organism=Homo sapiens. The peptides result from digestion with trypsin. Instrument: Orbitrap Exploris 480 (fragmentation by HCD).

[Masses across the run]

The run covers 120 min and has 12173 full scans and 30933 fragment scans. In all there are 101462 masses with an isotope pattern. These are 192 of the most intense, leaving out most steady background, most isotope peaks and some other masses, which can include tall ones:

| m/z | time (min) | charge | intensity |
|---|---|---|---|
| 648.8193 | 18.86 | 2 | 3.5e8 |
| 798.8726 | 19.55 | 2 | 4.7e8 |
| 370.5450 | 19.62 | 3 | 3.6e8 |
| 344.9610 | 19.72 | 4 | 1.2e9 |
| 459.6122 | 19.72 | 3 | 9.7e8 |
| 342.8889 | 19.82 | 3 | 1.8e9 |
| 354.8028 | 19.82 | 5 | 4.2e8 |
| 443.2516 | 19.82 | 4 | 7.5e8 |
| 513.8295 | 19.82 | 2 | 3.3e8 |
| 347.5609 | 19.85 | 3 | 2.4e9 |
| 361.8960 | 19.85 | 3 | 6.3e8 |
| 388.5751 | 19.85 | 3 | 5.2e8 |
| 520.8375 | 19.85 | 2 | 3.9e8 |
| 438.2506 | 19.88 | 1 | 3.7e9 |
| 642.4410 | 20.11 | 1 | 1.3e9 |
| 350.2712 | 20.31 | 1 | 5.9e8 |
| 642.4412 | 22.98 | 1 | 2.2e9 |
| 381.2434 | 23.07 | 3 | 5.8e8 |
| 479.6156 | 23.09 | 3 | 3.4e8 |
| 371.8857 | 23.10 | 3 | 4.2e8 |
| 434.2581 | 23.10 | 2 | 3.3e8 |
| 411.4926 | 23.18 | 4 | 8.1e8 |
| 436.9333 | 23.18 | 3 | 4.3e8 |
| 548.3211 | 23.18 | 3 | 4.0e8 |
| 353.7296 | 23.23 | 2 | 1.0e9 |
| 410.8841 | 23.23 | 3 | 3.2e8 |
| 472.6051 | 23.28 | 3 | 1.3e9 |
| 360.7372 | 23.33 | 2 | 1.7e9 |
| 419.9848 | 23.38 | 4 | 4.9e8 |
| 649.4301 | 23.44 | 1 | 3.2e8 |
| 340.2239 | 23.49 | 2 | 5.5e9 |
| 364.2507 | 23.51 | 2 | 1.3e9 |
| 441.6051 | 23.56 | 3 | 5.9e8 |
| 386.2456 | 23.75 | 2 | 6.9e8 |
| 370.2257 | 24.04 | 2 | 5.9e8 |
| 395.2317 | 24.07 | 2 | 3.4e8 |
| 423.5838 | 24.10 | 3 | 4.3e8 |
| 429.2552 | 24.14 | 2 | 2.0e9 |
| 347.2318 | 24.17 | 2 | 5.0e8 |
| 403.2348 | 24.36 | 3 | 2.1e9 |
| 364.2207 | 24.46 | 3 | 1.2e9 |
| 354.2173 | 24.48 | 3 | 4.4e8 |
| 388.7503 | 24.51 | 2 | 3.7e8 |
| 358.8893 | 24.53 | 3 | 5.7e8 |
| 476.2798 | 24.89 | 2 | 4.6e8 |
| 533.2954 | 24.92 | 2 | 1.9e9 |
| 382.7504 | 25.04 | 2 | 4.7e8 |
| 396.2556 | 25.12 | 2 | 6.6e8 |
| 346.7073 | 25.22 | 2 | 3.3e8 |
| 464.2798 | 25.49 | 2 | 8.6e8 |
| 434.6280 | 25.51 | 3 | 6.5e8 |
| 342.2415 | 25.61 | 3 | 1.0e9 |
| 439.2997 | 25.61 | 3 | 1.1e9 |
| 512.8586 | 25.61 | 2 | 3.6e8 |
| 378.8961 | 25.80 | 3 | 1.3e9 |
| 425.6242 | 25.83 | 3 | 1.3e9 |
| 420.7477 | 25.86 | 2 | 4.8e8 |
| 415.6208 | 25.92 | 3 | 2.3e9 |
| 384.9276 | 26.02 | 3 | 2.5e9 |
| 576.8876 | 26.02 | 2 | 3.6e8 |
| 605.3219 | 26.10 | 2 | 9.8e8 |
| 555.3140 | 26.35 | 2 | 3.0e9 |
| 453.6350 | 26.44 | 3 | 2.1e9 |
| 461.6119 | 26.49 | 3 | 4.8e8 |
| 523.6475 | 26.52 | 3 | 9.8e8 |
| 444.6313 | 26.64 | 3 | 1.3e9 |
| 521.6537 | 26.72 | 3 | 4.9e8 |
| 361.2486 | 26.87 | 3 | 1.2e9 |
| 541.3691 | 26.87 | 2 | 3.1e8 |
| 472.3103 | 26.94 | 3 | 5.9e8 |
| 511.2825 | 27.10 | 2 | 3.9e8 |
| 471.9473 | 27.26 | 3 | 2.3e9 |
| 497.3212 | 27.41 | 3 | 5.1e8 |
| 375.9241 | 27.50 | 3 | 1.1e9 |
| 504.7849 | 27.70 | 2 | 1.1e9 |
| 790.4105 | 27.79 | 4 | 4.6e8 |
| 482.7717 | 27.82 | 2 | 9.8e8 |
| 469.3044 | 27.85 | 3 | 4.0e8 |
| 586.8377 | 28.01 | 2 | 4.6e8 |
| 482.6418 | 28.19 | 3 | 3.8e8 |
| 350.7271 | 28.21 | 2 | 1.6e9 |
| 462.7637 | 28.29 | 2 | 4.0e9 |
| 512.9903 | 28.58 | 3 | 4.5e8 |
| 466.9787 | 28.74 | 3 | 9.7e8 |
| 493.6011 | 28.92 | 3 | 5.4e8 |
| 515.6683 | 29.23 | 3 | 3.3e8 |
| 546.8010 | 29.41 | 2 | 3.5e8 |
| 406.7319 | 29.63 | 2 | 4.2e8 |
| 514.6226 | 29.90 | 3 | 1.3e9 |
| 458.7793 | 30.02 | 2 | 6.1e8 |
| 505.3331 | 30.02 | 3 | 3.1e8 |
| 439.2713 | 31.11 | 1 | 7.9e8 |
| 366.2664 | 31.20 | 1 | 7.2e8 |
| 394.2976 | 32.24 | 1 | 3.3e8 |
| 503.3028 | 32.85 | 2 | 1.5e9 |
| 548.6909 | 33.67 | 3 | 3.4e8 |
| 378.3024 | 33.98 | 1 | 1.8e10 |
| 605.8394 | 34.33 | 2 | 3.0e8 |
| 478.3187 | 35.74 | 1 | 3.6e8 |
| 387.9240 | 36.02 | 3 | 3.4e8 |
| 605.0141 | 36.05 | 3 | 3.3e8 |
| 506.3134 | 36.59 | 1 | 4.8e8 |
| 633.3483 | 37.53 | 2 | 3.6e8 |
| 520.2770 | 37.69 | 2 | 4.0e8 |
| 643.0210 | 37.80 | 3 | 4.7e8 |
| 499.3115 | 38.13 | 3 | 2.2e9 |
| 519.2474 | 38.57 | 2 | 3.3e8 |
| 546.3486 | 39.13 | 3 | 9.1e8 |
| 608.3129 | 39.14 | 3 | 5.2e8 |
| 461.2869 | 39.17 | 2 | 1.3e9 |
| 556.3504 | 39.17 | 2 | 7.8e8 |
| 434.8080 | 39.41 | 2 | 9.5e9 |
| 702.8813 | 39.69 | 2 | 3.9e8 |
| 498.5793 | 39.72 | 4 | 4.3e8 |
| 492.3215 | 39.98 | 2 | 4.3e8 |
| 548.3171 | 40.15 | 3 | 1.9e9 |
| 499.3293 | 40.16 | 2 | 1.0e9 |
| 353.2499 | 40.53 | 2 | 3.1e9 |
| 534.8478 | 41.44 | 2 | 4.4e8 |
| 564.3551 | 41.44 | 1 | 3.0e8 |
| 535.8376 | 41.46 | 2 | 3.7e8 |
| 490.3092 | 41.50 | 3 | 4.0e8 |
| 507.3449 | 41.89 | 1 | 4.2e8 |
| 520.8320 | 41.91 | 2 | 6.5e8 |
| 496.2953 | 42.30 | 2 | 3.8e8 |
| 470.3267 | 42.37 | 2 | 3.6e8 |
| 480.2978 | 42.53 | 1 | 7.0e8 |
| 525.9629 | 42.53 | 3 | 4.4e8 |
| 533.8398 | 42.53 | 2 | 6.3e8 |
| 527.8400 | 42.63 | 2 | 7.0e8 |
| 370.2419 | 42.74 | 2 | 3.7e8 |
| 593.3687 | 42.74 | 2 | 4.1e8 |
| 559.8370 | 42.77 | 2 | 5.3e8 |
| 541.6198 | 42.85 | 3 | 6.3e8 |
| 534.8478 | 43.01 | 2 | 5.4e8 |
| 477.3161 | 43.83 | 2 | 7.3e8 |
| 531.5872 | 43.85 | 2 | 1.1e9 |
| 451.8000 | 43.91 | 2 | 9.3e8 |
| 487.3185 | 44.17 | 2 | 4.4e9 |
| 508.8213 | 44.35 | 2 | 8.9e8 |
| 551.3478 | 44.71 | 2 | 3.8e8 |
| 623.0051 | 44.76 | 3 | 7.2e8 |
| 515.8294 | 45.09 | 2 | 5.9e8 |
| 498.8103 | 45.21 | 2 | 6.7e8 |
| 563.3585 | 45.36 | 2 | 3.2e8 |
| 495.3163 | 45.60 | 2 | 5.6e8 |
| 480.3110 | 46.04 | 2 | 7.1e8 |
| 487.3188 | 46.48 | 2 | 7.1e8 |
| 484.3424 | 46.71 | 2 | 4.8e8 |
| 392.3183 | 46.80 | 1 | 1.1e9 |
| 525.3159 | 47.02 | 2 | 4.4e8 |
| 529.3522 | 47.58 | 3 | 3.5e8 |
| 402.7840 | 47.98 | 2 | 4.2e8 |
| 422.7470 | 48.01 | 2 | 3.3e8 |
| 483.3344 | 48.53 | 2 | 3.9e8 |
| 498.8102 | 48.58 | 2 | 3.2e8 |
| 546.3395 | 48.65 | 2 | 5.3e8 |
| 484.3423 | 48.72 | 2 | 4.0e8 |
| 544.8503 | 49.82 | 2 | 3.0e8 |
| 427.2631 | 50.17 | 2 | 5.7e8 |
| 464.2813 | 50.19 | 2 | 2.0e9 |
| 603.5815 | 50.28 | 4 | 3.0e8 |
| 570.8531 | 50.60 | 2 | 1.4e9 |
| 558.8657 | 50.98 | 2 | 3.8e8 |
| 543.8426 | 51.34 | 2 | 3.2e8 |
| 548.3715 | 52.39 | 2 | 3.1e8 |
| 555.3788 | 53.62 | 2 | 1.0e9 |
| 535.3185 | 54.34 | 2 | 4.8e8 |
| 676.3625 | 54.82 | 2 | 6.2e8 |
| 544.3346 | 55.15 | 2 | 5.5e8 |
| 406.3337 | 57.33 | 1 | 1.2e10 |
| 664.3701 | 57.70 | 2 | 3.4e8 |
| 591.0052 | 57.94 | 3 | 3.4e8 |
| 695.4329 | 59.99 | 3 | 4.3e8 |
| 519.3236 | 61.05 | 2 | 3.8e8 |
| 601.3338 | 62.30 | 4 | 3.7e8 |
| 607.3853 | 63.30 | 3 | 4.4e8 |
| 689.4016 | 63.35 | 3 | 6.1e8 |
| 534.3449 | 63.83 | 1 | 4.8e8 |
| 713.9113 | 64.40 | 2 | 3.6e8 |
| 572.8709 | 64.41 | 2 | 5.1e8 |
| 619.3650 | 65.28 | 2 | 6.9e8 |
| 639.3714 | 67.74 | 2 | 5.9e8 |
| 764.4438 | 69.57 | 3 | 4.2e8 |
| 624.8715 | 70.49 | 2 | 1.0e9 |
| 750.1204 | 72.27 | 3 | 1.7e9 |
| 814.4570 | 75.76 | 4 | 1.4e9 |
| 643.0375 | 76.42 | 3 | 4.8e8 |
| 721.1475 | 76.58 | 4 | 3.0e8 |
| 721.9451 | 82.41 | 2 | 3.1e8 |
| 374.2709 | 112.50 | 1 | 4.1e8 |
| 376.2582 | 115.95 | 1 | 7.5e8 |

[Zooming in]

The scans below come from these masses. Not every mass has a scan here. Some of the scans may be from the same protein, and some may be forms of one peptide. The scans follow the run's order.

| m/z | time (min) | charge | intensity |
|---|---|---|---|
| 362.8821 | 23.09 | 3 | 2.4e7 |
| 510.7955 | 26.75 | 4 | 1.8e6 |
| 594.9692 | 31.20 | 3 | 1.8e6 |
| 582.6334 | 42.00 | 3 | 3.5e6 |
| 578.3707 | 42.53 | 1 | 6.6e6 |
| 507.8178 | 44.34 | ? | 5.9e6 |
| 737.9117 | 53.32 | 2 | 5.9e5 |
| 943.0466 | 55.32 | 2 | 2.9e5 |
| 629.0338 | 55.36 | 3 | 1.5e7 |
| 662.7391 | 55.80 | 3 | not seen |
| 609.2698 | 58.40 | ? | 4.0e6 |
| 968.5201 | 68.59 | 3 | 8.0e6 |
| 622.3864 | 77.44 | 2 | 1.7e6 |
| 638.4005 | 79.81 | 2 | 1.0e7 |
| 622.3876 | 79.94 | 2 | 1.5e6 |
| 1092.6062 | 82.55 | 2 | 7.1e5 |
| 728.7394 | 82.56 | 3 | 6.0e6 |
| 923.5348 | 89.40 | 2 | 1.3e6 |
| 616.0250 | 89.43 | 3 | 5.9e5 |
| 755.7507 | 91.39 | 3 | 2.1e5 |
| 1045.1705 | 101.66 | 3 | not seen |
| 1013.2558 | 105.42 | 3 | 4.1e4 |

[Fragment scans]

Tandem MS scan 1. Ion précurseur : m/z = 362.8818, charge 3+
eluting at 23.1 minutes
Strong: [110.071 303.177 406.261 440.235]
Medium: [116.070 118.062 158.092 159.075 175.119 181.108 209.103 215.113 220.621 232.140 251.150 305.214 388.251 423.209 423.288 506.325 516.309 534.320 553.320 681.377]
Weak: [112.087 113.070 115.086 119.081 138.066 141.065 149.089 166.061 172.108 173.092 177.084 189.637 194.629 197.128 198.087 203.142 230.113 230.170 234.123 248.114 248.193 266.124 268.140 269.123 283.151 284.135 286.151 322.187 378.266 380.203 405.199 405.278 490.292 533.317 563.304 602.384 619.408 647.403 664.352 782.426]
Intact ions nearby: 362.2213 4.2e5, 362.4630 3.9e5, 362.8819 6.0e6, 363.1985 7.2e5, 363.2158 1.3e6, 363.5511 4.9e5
Peptide: no reliable match

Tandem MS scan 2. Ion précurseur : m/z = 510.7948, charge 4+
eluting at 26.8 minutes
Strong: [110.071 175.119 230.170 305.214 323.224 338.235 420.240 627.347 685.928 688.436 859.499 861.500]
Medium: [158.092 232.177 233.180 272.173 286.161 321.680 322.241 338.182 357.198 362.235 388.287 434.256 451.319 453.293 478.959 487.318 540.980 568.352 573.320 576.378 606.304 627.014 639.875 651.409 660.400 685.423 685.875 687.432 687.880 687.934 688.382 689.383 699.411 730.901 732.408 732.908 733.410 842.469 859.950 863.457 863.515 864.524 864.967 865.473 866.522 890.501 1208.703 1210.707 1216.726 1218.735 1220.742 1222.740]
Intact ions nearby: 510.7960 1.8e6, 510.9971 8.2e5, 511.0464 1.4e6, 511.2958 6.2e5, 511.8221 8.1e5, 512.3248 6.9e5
Peptide: unknown

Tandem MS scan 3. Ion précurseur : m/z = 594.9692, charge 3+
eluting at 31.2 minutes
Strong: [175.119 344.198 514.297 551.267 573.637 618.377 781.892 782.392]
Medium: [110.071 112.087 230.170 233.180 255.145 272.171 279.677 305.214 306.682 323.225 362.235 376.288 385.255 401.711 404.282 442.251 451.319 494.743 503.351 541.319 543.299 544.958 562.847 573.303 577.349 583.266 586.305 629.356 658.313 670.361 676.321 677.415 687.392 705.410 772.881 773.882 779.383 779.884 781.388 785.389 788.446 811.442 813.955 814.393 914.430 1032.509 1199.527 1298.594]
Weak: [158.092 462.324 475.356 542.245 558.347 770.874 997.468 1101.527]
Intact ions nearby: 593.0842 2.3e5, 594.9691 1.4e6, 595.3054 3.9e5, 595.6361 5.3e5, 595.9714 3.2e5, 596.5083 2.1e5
Peptide: [TMTpro]-VVDSM[Oxidation]EDEVQRR (confidence 0.99)
From: Phenylalanine--tRNA ligase alpha subunit (FARSA, Q9Y285)
Fragment ions:
573.637,prec-64(3+)
551.267,y9-64(2+)
175.119,y1
344.198,y5(2+)
618.377,b3
404.282,b1
687.392,y5
305.214,cleaved tag
401.711,y6(2+)
785.389,y6-17
705.410,b4
503.351,b2
279.677,y4(2+)
442.251,y3-17
583.266,y9(2+)
112.087,Imm-R-17
670.361,y5-17
914.430,y7-17
1032.509,b7-64
541.319,y4-17
376.288,a1
788.446,b5-64
677.415,a4
1101.527,y9-64
475.356,a2
558.347,y4
158.092,y1-17

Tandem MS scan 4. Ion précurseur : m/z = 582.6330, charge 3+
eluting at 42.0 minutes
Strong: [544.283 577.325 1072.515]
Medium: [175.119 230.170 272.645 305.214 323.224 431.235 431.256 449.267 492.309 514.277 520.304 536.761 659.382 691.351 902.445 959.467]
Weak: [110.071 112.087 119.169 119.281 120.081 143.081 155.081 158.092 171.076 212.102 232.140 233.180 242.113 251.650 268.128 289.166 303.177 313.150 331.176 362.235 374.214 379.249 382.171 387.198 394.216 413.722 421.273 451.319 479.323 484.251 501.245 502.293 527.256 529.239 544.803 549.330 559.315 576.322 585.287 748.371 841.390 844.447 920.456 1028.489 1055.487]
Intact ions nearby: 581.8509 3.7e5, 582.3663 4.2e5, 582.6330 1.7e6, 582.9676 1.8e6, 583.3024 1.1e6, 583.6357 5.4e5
Peptide: [TMTpro]-GSAGPC[Carbamidomethyl]C[Carbamidomethyl]TPTK[TMTpro] selected as M+2 (confidence 0.85)
From: Growth/differentiation factor 11 (GDF11, O95390) (or a close relative)
Fragment ions:
577.325,b4
520.304,b3
449.267,b2
305.214,cleaved tag
492.309,a3
431.256,b2-18
527.256,y6-17(2+)
362.235,b1
451.319,y1
549.330,a4
313.150,internal-SAGP
559.315,b4-18
421.273,a2
502.293,b3-18

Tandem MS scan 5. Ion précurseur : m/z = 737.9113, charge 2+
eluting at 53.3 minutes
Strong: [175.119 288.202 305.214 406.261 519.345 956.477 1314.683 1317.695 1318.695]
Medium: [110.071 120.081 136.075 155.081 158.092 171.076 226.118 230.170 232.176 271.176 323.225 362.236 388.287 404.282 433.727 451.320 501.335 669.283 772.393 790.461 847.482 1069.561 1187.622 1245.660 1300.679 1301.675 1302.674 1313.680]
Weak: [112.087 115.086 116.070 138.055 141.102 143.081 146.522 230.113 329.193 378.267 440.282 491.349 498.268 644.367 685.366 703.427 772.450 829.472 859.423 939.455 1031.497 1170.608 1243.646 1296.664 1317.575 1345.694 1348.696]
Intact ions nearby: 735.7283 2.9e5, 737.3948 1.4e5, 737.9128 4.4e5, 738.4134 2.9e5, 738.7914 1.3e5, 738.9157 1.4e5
Peptide: [TMTpro]-TLPSSGPQN[Deamidated]LR (confidence 0.98)
From: Collagen alpha-1(XIV) chain (COL14A1, Q05707)
Fragment ions:
288.202,y2
956.477,y9
175.119,y1
519.345,b2
305.214,cleaved tag
406.261,b1
1187.622,b9
1069.561,y10
847.482,b6
790.461,b5
226.118,internal-PQ
772.393,y7
158.092,y1-17
155.081,internal-GP
271.176,y2-17
501.335,b2-18
491.349,a2
772.450,b5-18
112.087,Imm-R-17
685.366,y6
378.267,a1
703.427,b4
859.423,y8
939.455,y9-17
829.472,b6-18

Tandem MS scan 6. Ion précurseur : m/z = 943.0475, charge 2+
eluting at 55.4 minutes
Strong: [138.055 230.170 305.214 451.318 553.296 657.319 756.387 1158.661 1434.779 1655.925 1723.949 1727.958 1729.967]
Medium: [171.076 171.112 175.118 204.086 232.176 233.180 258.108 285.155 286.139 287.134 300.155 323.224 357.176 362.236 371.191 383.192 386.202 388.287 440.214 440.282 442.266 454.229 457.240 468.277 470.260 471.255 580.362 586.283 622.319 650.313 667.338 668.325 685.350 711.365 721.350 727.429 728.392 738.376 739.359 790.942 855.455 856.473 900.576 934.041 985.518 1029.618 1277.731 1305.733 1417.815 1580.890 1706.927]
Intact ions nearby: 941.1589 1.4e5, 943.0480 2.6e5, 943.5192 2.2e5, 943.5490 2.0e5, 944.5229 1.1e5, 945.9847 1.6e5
Peptide: [TMTpro]-YK[TMTpro]EEFEK[TMTpro] (confidence 0.99)
From: LIM and SH3 domain protein 1 (LASP1, Q14847)
Fragment ions:
1434.779,b6
305.214,cleaved tag
451.318,y1
1158.661,b4
985.518,y5
856.473,y4
900.576,b2
1029.618,b3
727.429,y3
468.277,b1
1417.815,y6
1305.733,b5
580.362,y2
1277.731,a5
934.041,prec-18(2+)
440.282,a1

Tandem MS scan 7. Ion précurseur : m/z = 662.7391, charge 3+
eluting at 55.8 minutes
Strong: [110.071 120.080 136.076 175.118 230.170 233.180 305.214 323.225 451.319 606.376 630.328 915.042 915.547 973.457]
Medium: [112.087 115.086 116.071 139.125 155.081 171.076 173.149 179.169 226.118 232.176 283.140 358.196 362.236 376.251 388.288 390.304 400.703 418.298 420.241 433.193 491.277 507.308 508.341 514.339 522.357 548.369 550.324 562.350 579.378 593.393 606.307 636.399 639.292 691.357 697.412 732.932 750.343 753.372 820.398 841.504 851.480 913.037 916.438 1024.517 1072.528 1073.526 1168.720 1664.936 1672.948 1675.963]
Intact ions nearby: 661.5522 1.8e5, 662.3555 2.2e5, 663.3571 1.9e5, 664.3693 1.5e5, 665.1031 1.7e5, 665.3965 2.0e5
Peptide: [TMTpro]-IK[TMTpro]EGVEEAAK[TMTpro] (confidence 0.90)
From: Mitochondrial import inner membrane translocase subunit TIM44 (TIMM44, O43615)
Fragment ions:
451.319,y1
305.214,cleaved tag
418.298,b1
522.357,y2
697.412,b7(2+)
732.932,b8(2+)
593.393,y3
390.304,a1
851.480,y5

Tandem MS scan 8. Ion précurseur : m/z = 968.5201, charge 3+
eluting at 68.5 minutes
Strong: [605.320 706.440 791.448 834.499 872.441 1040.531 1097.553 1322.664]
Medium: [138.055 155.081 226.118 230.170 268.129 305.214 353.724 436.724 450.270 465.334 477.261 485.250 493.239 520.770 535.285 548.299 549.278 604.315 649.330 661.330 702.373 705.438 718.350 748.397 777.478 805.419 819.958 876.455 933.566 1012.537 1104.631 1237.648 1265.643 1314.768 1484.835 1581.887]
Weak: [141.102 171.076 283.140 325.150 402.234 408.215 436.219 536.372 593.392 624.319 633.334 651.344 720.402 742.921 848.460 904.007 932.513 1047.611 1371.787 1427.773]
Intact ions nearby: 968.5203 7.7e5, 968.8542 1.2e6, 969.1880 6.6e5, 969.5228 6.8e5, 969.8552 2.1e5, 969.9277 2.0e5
Peptide: unidentified

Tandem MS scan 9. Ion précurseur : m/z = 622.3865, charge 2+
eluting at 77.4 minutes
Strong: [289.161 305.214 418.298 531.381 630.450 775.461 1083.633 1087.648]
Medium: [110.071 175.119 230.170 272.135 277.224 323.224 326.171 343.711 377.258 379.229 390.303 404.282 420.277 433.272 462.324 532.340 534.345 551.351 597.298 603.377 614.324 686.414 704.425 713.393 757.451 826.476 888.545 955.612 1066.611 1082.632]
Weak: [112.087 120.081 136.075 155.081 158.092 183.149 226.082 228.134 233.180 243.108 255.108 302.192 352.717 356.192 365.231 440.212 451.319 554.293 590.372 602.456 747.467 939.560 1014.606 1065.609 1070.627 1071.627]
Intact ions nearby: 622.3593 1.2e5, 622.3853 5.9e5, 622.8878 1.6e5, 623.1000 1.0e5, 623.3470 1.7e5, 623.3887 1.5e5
Peptide: [TMTpro]-IIVPLN[Deamidated]NR (confidence 0.99)
From: Immunoglobulin J chain (JCHAIN, P01591)
Fragment ions:
289.161,y2
305.214,cleaved tag
630.450,b3
531.381,b2
418.298,b1
175.119,y1
272.135,y2-17
614.324,y5
826.476,y7
597.298,y5-17
390.303,a1
713.393,y6
955.612,b6
326.171,internal-PLN[Deamidated]
158.092,y1-17
112.087,Imm-R-17
602.456,a3
440.212,internal-PLN[Deamidated]N

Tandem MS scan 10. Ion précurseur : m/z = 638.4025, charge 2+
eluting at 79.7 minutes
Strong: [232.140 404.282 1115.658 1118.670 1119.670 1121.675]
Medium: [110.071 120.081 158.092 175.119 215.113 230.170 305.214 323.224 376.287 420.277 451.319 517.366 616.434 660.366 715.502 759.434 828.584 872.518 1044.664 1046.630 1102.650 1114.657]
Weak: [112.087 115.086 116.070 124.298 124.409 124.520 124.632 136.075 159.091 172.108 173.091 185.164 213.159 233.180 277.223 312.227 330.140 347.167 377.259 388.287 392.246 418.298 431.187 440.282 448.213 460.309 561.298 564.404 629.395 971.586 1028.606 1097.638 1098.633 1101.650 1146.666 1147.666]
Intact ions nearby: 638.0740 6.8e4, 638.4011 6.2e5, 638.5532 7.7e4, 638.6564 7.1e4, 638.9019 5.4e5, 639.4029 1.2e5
Peptide: [TMTpro]-VIVVITDGR (confidence 0.99)
From: Collagen alpha-1(XIV) chain (COL14A1, Q05707)
Fragment ions:
232.140,y2
404.282,b1
616.434,b3
715.502,b4
305.214,cleaved tag
517.366,b2
872.518,y8
175.119,y1
376.287,a1
158.092,y1-17
759.434,y7
1044.664,b7
215.113,y2-17
828.584,b5
660.366,y6
561.298,y5
431.187,y4-17
213.159,internal-IV
347.167,y3
312.227,internal-IVV
448.213,y4
112.087,Imm-R-17
330.140,y3-17
185.164,internal-IV-28
629.395,prec-18(2+)

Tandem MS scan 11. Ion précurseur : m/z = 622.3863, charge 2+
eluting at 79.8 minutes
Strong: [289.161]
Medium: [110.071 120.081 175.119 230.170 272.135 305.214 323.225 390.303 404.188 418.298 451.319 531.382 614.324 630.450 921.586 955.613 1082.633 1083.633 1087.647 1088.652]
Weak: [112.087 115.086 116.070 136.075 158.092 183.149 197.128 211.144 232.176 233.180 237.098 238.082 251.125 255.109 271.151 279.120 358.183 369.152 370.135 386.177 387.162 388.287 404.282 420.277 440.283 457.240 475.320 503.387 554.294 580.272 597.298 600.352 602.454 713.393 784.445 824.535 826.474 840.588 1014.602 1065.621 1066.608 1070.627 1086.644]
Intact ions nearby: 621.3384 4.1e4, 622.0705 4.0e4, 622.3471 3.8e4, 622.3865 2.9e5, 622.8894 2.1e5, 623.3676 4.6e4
The same precursor as scan 9, but 2 min later. Shared peaks include that scan's b2, b3, b6, y1, y2, y5, y6 and y7.
Peptide: [TMTpro]-IIVPLN[Deamidated]NR (confidence 0.99)
From: Immunoglobulin J chain (JCHAIN, P01591)
Fragment ions:
289.161,y2
418.298,b1
531.382,b2
630.450,b3
175.119,y1
272.135,y2-17
305.214,cleaved tag
404.188,y3
390.303,a1
614.324,y5
955.613,b6
597.298,y5-17
387.162,y3-17
826.474,y7
158.092,y1-17
386.177,y3-18
112.087,Imm-R-17
602.454,a3
183.149,internal-PL-28
840.588,b5
713.393,y6
211.144,internal-PL
197.128,internal-VP
503.387,a2
271.151,y2-18

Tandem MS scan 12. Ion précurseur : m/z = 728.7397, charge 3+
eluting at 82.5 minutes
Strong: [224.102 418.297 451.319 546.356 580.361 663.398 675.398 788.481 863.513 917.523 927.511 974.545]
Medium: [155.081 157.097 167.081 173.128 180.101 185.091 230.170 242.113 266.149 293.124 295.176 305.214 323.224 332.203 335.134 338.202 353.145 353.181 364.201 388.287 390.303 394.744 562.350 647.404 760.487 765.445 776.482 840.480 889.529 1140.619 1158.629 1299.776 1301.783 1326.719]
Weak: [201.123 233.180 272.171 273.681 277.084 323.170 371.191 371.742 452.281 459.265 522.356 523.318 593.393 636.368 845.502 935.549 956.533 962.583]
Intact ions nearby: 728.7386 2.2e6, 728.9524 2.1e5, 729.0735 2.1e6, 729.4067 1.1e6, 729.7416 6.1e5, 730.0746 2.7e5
Peptide: [TMTpro]-LQEIEGPSVSIM[Oxidation]EK[TMTpro] (confidence 0.99)
From: Collagen alpha-1(XIV) chain (COL14A1, Q05707)
Fragment ions:
675.398,b3
917.523,b5
788.481,b4
974.545,b6
451.319,y1
580.361,y2
663.398,y3-64
863.513,y5-64
927.511,y5
224.102,internal-GPS-18
546.356,b2
418.297,b1
167.081,internal-PS-18
1140.619,b8-18
776.482,y4-64
305.214,cleaved tag
840.480,y4
332.203,y3-64(2+)
173.128,internal-SI-28
364.201,y3(2+)
157.097,internal-PS-28
760.487,a4
353.181,internal-QEI-18
185.091,internal-PS
647.404,a3
242.113,internal-GPS
1158.629,b8
889.529,a5
155.081,internal-GP
562.350,y2-18
1326.719,b10-18
390.303,a1
371.191,internal-QEI
956.533,b6-18
277.084,internal-M[Oxidation]E
201.123,internal-SI
962.583,y6-64

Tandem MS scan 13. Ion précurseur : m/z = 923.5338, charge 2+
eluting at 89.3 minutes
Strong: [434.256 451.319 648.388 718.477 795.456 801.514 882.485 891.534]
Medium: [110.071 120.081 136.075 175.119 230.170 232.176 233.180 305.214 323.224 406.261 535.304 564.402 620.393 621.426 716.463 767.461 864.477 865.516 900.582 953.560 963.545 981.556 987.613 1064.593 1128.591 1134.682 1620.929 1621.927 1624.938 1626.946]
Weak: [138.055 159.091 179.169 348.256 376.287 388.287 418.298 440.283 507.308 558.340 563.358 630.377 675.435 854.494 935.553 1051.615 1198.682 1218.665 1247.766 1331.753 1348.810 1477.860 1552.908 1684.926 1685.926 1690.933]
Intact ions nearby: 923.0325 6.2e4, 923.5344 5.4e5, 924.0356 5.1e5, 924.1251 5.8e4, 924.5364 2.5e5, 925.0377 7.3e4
Peptide: [TMTpro]-ETLFSVM[Oxidation]PGLK[TMTpro] (confidence 0.99)
From: Inter-alpha-trypsin inhibitor heavy chain H4 (ITIH4, Q14624)
Fragment ions:
718.477,y4
891.534,prec-64(2+)
801.514,y5-64
451.319,y1
795.456,b4
882.485,b5
648.388,b3
434.256,b1
981.556,b6
1064.593,b7-64
535.304,b2
963.545,b6-18
953.560,a6
305.214,cleaved tag
1128.591,b7
864.477,b5-18
987.613,y7-64
767.461,a4
1134.682,y8-64
865.516,y5
620.393,a3
120.081,Imm-F
900.582,y6-64
564.402,y2
406.261,a1
621.426,y3
1331.753,b10-64
1051.615,y7
854.494,a5
630.377,b3-18
1348.810,y10-64
1198.682,y8
507.308,a2
1218.665,b9-64
1247.766,y9-64

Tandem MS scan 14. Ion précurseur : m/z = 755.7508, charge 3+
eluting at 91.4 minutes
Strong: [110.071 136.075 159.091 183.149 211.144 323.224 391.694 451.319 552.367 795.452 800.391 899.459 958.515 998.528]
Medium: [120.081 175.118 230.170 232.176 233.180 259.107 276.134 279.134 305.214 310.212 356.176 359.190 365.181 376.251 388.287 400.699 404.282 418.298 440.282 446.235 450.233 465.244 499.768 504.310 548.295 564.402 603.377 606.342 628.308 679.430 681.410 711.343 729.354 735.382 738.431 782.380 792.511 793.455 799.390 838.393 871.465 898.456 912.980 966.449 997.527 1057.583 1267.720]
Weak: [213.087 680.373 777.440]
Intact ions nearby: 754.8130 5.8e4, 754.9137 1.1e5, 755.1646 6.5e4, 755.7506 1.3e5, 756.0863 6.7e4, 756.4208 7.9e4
Peptide: [TMTpro]-C[Carbamidomethyl]YTAVVPLVYGGETK[TMTpro] (confidence 0.99)
From: Immunoglobulin J chain (JCHAIN, P01591)
Fragment ions:
899.459,b5
800.391,b4
998.528,b6
451.319,y1
211.144,internal-PL
795.452,y5
183.149,internal-PL-28
552.367,y2
136.075,Imm-Y
958.515,y6
738.431,y4
305.214,cleaved tag
310.212,internal-VPL
729.354,b3
465.244,b1
711.343,b3-18
1057.583,y7
1267.720,y9
782.380,b4-18
871.465,a5
681.410,y3
628.308,b2
777.440,y5-18

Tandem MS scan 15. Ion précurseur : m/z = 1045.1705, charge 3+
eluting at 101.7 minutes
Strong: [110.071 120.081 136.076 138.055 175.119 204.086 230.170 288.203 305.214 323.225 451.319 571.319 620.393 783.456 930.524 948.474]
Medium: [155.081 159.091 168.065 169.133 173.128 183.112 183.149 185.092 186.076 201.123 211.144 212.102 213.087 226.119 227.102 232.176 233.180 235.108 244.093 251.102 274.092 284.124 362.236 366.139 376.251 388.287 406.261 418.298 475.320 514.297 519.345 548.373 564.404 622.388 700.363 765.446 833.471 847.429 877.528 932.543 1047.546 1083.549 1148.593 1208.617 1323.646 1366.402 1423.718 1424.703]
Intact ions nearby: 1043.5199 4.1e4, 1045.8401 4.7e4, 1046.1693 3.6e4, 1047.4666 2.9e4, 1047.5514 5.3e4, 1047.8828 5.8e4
Peptide: [TMTpro]-TLTYFN[Deamidated]YDQSGDFQTVTFEGPEIR (confidence 0.95)
From: Collagen alpha-1(XIV) chain (COL14A1, Q05707)
Fragment ions:
120.081,Imm-F
136.076,Imm-Y
175.119,y1
305.214,cleaved tag
948.474,y8
288.203,y2
571.319,y5
620.393,b3
783.456,b4
930.524,b5
1047.546,y9
1148.593,y10
1208.617,b7
847.429,y7
700.363,y6
406.261,b1
244.093,internal-DQ
1423.718,y12
173.128,internal-TV-28
1323.646,b8
183.112,internal-TV-18
201.123,internal-TV
227.102,internal-PE
155.081,internal-GP
519.345,b2
765.446,b4-18
284.124,internal-EGP
514.297,y4

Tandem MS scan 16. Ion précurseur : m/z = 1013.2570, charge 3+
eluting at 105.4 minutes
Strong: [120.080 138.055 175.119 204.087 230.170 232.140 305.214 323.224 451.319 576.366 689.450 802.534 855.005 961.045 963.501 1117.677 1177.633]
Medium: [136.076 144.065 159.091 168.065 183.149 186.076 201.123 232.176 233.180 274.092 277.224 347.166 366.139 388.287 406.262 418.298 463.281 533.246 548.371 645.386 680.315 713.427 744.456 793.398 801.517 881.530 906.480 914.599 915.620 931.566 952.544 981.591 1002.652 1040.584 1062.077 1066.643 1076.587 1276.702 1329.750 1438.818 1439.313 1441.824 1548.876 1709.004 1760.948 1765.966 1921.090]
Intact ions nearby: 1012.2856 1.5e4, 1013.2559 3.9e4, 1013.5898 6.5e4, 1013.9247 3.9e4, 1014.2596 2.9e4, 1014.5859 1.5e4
Peptide: [TMTpro]-TGLLLLSDPDK[TMTpro]VTIGLLFWDGR (confidence 0.99)
From: Inter-alpha-trypsin inhibitor heavy chain H4 (ITIH4, Q14624)
Fragment ions:
961.045,y14(2+)
232.140,y2
1117.677,b8
802.534,b5
689.450,b4
576.366,b3
855.005,y12(2+)
120.080,Imm-F
963.501,y8
1177.633,y10
175.119,y1
305.214,cleaved tag
915.620,b6
548.371,a3
680.315,y5
1076.587,y9
1276.702,y11
1066.643,b15(2+)
1002.652,b7
1329.750,b10
406.262,b1
159.091,Imm-W
533.246,y4
881.530,b11(2+)
793.398,y6
463.281,b2
981.591,b13(2+)
1709.004,y12
1921.090,y14
645.386,internal-PDK[TMTpro]
347.166,y3
201.123,internal-LS
1062.077,y16(2+)
744.456,internal-PDK[TMTpro]V
906.480,y7

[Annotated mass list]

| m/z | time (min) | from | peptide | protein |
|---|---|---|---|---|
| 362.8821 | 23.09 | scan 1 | unknown | - |
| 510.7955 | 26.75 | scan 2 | unknown | - |
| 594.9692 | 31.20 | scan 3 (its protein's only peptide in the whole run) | [TMTpro]-VVDSM[Oxidation]EDEVQRR | FARSA (rests on one peptide) |
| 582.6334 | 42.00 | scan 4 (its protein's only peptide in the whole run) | [TMTpro]-GSAGPC[Carbamidomethyl]C[Carbamidomethyl]TPTK[TMTpro] selected as M+2 | GDF11 (or a close relative) (rests on one peptide) |
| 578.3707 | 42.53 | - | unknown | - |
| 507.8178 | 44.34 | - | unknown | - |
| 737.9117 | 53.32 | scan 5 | [TMTpro]-TLPSSGPQN[Deamidated]LR | COL14A1 |
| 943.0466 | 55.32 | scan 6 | [TMTpro]-YK[TMTpro]EEFEK[TMTpro] | LASP1 |
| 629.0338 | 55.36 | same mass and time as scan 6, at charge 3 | [TMTpro]-YK[TMTpro]EEFEK[TMTpro] | LASP1 |
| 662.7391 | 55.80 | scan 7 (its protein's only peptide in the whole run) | [TMTpro]-IK[TMTpro]EGVEEAAK[TMTpro] | TIMM44 (rests on one peptide) |
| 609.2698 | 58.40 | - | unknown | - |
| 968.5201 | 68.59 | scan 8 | unknown | - |
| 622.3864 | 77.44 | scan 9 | [TMTpro]-IIVPLN[Deamidated]NR | JCHAIN |
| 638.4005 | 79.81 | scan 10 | [TMTpro]-VIVVITDGR | COL14A1 |
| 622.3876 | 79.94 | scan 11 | [TMTpro]-IIVPLN[Deamidated]NR | JCHAIN |
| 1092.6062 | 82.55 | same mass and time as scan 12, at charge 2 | [TMTpro]-LQEIEGPSVSIM[Oxidation]EK[TMTpro] | COL14A1 |
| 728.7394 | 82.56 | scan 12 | [TMTpro]-LQEIEGPSVSIM[Oxidation]EK[TMTpro] | COL14A1 |
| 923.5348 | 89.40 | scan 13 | [TMTpro]-ETLFSVM[Oxidation]PGLK[TMTpro] | ITIH4 |
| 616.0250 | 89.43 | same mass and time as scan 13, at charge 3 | [TMTpro]-ETLFSVM[Oxidation]PGLK[TMTpro] | ITIH4 |
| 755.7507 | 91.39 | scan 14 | [TMTpro]-C[Carbamidomethyl]YTAVVPLVYGGETK[TMTpro] | JCHAIN |
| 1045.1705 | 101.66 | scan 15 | [TMTpro]-TLTYFN[Deamidated]YDQSGDFQTVTFEGPEIR | COL14A1 |
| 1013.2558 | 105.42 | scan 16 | [TMTpro]-TGLLLLSDPDK[TMTpro]VTIGLLFWDGR | ITIH4 |

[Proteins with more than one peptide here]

- Scans 5, 10, 12 and 15: 4 peptides of Collagen alpha-1(XIV) chain (COL14A1, Q05707). These scans cover residues 826-836, 991-1004, 1137-1145 and 1327-1350 of its 1796 residues.
- Scans 9, 11 and 14: 2 peptides of Immunoglobulin J chain (JCHAIN, P01591). These scans cover residues 62-69 and 131-145 of its 159 residues.
- Scans 13 and 16: 2 peptides of Inter-alpha-trypsin inhibitor heavy chain H4 (ITIH4, Q14624). These scans cover residues 816-826 and 832-853 of its 930 residues.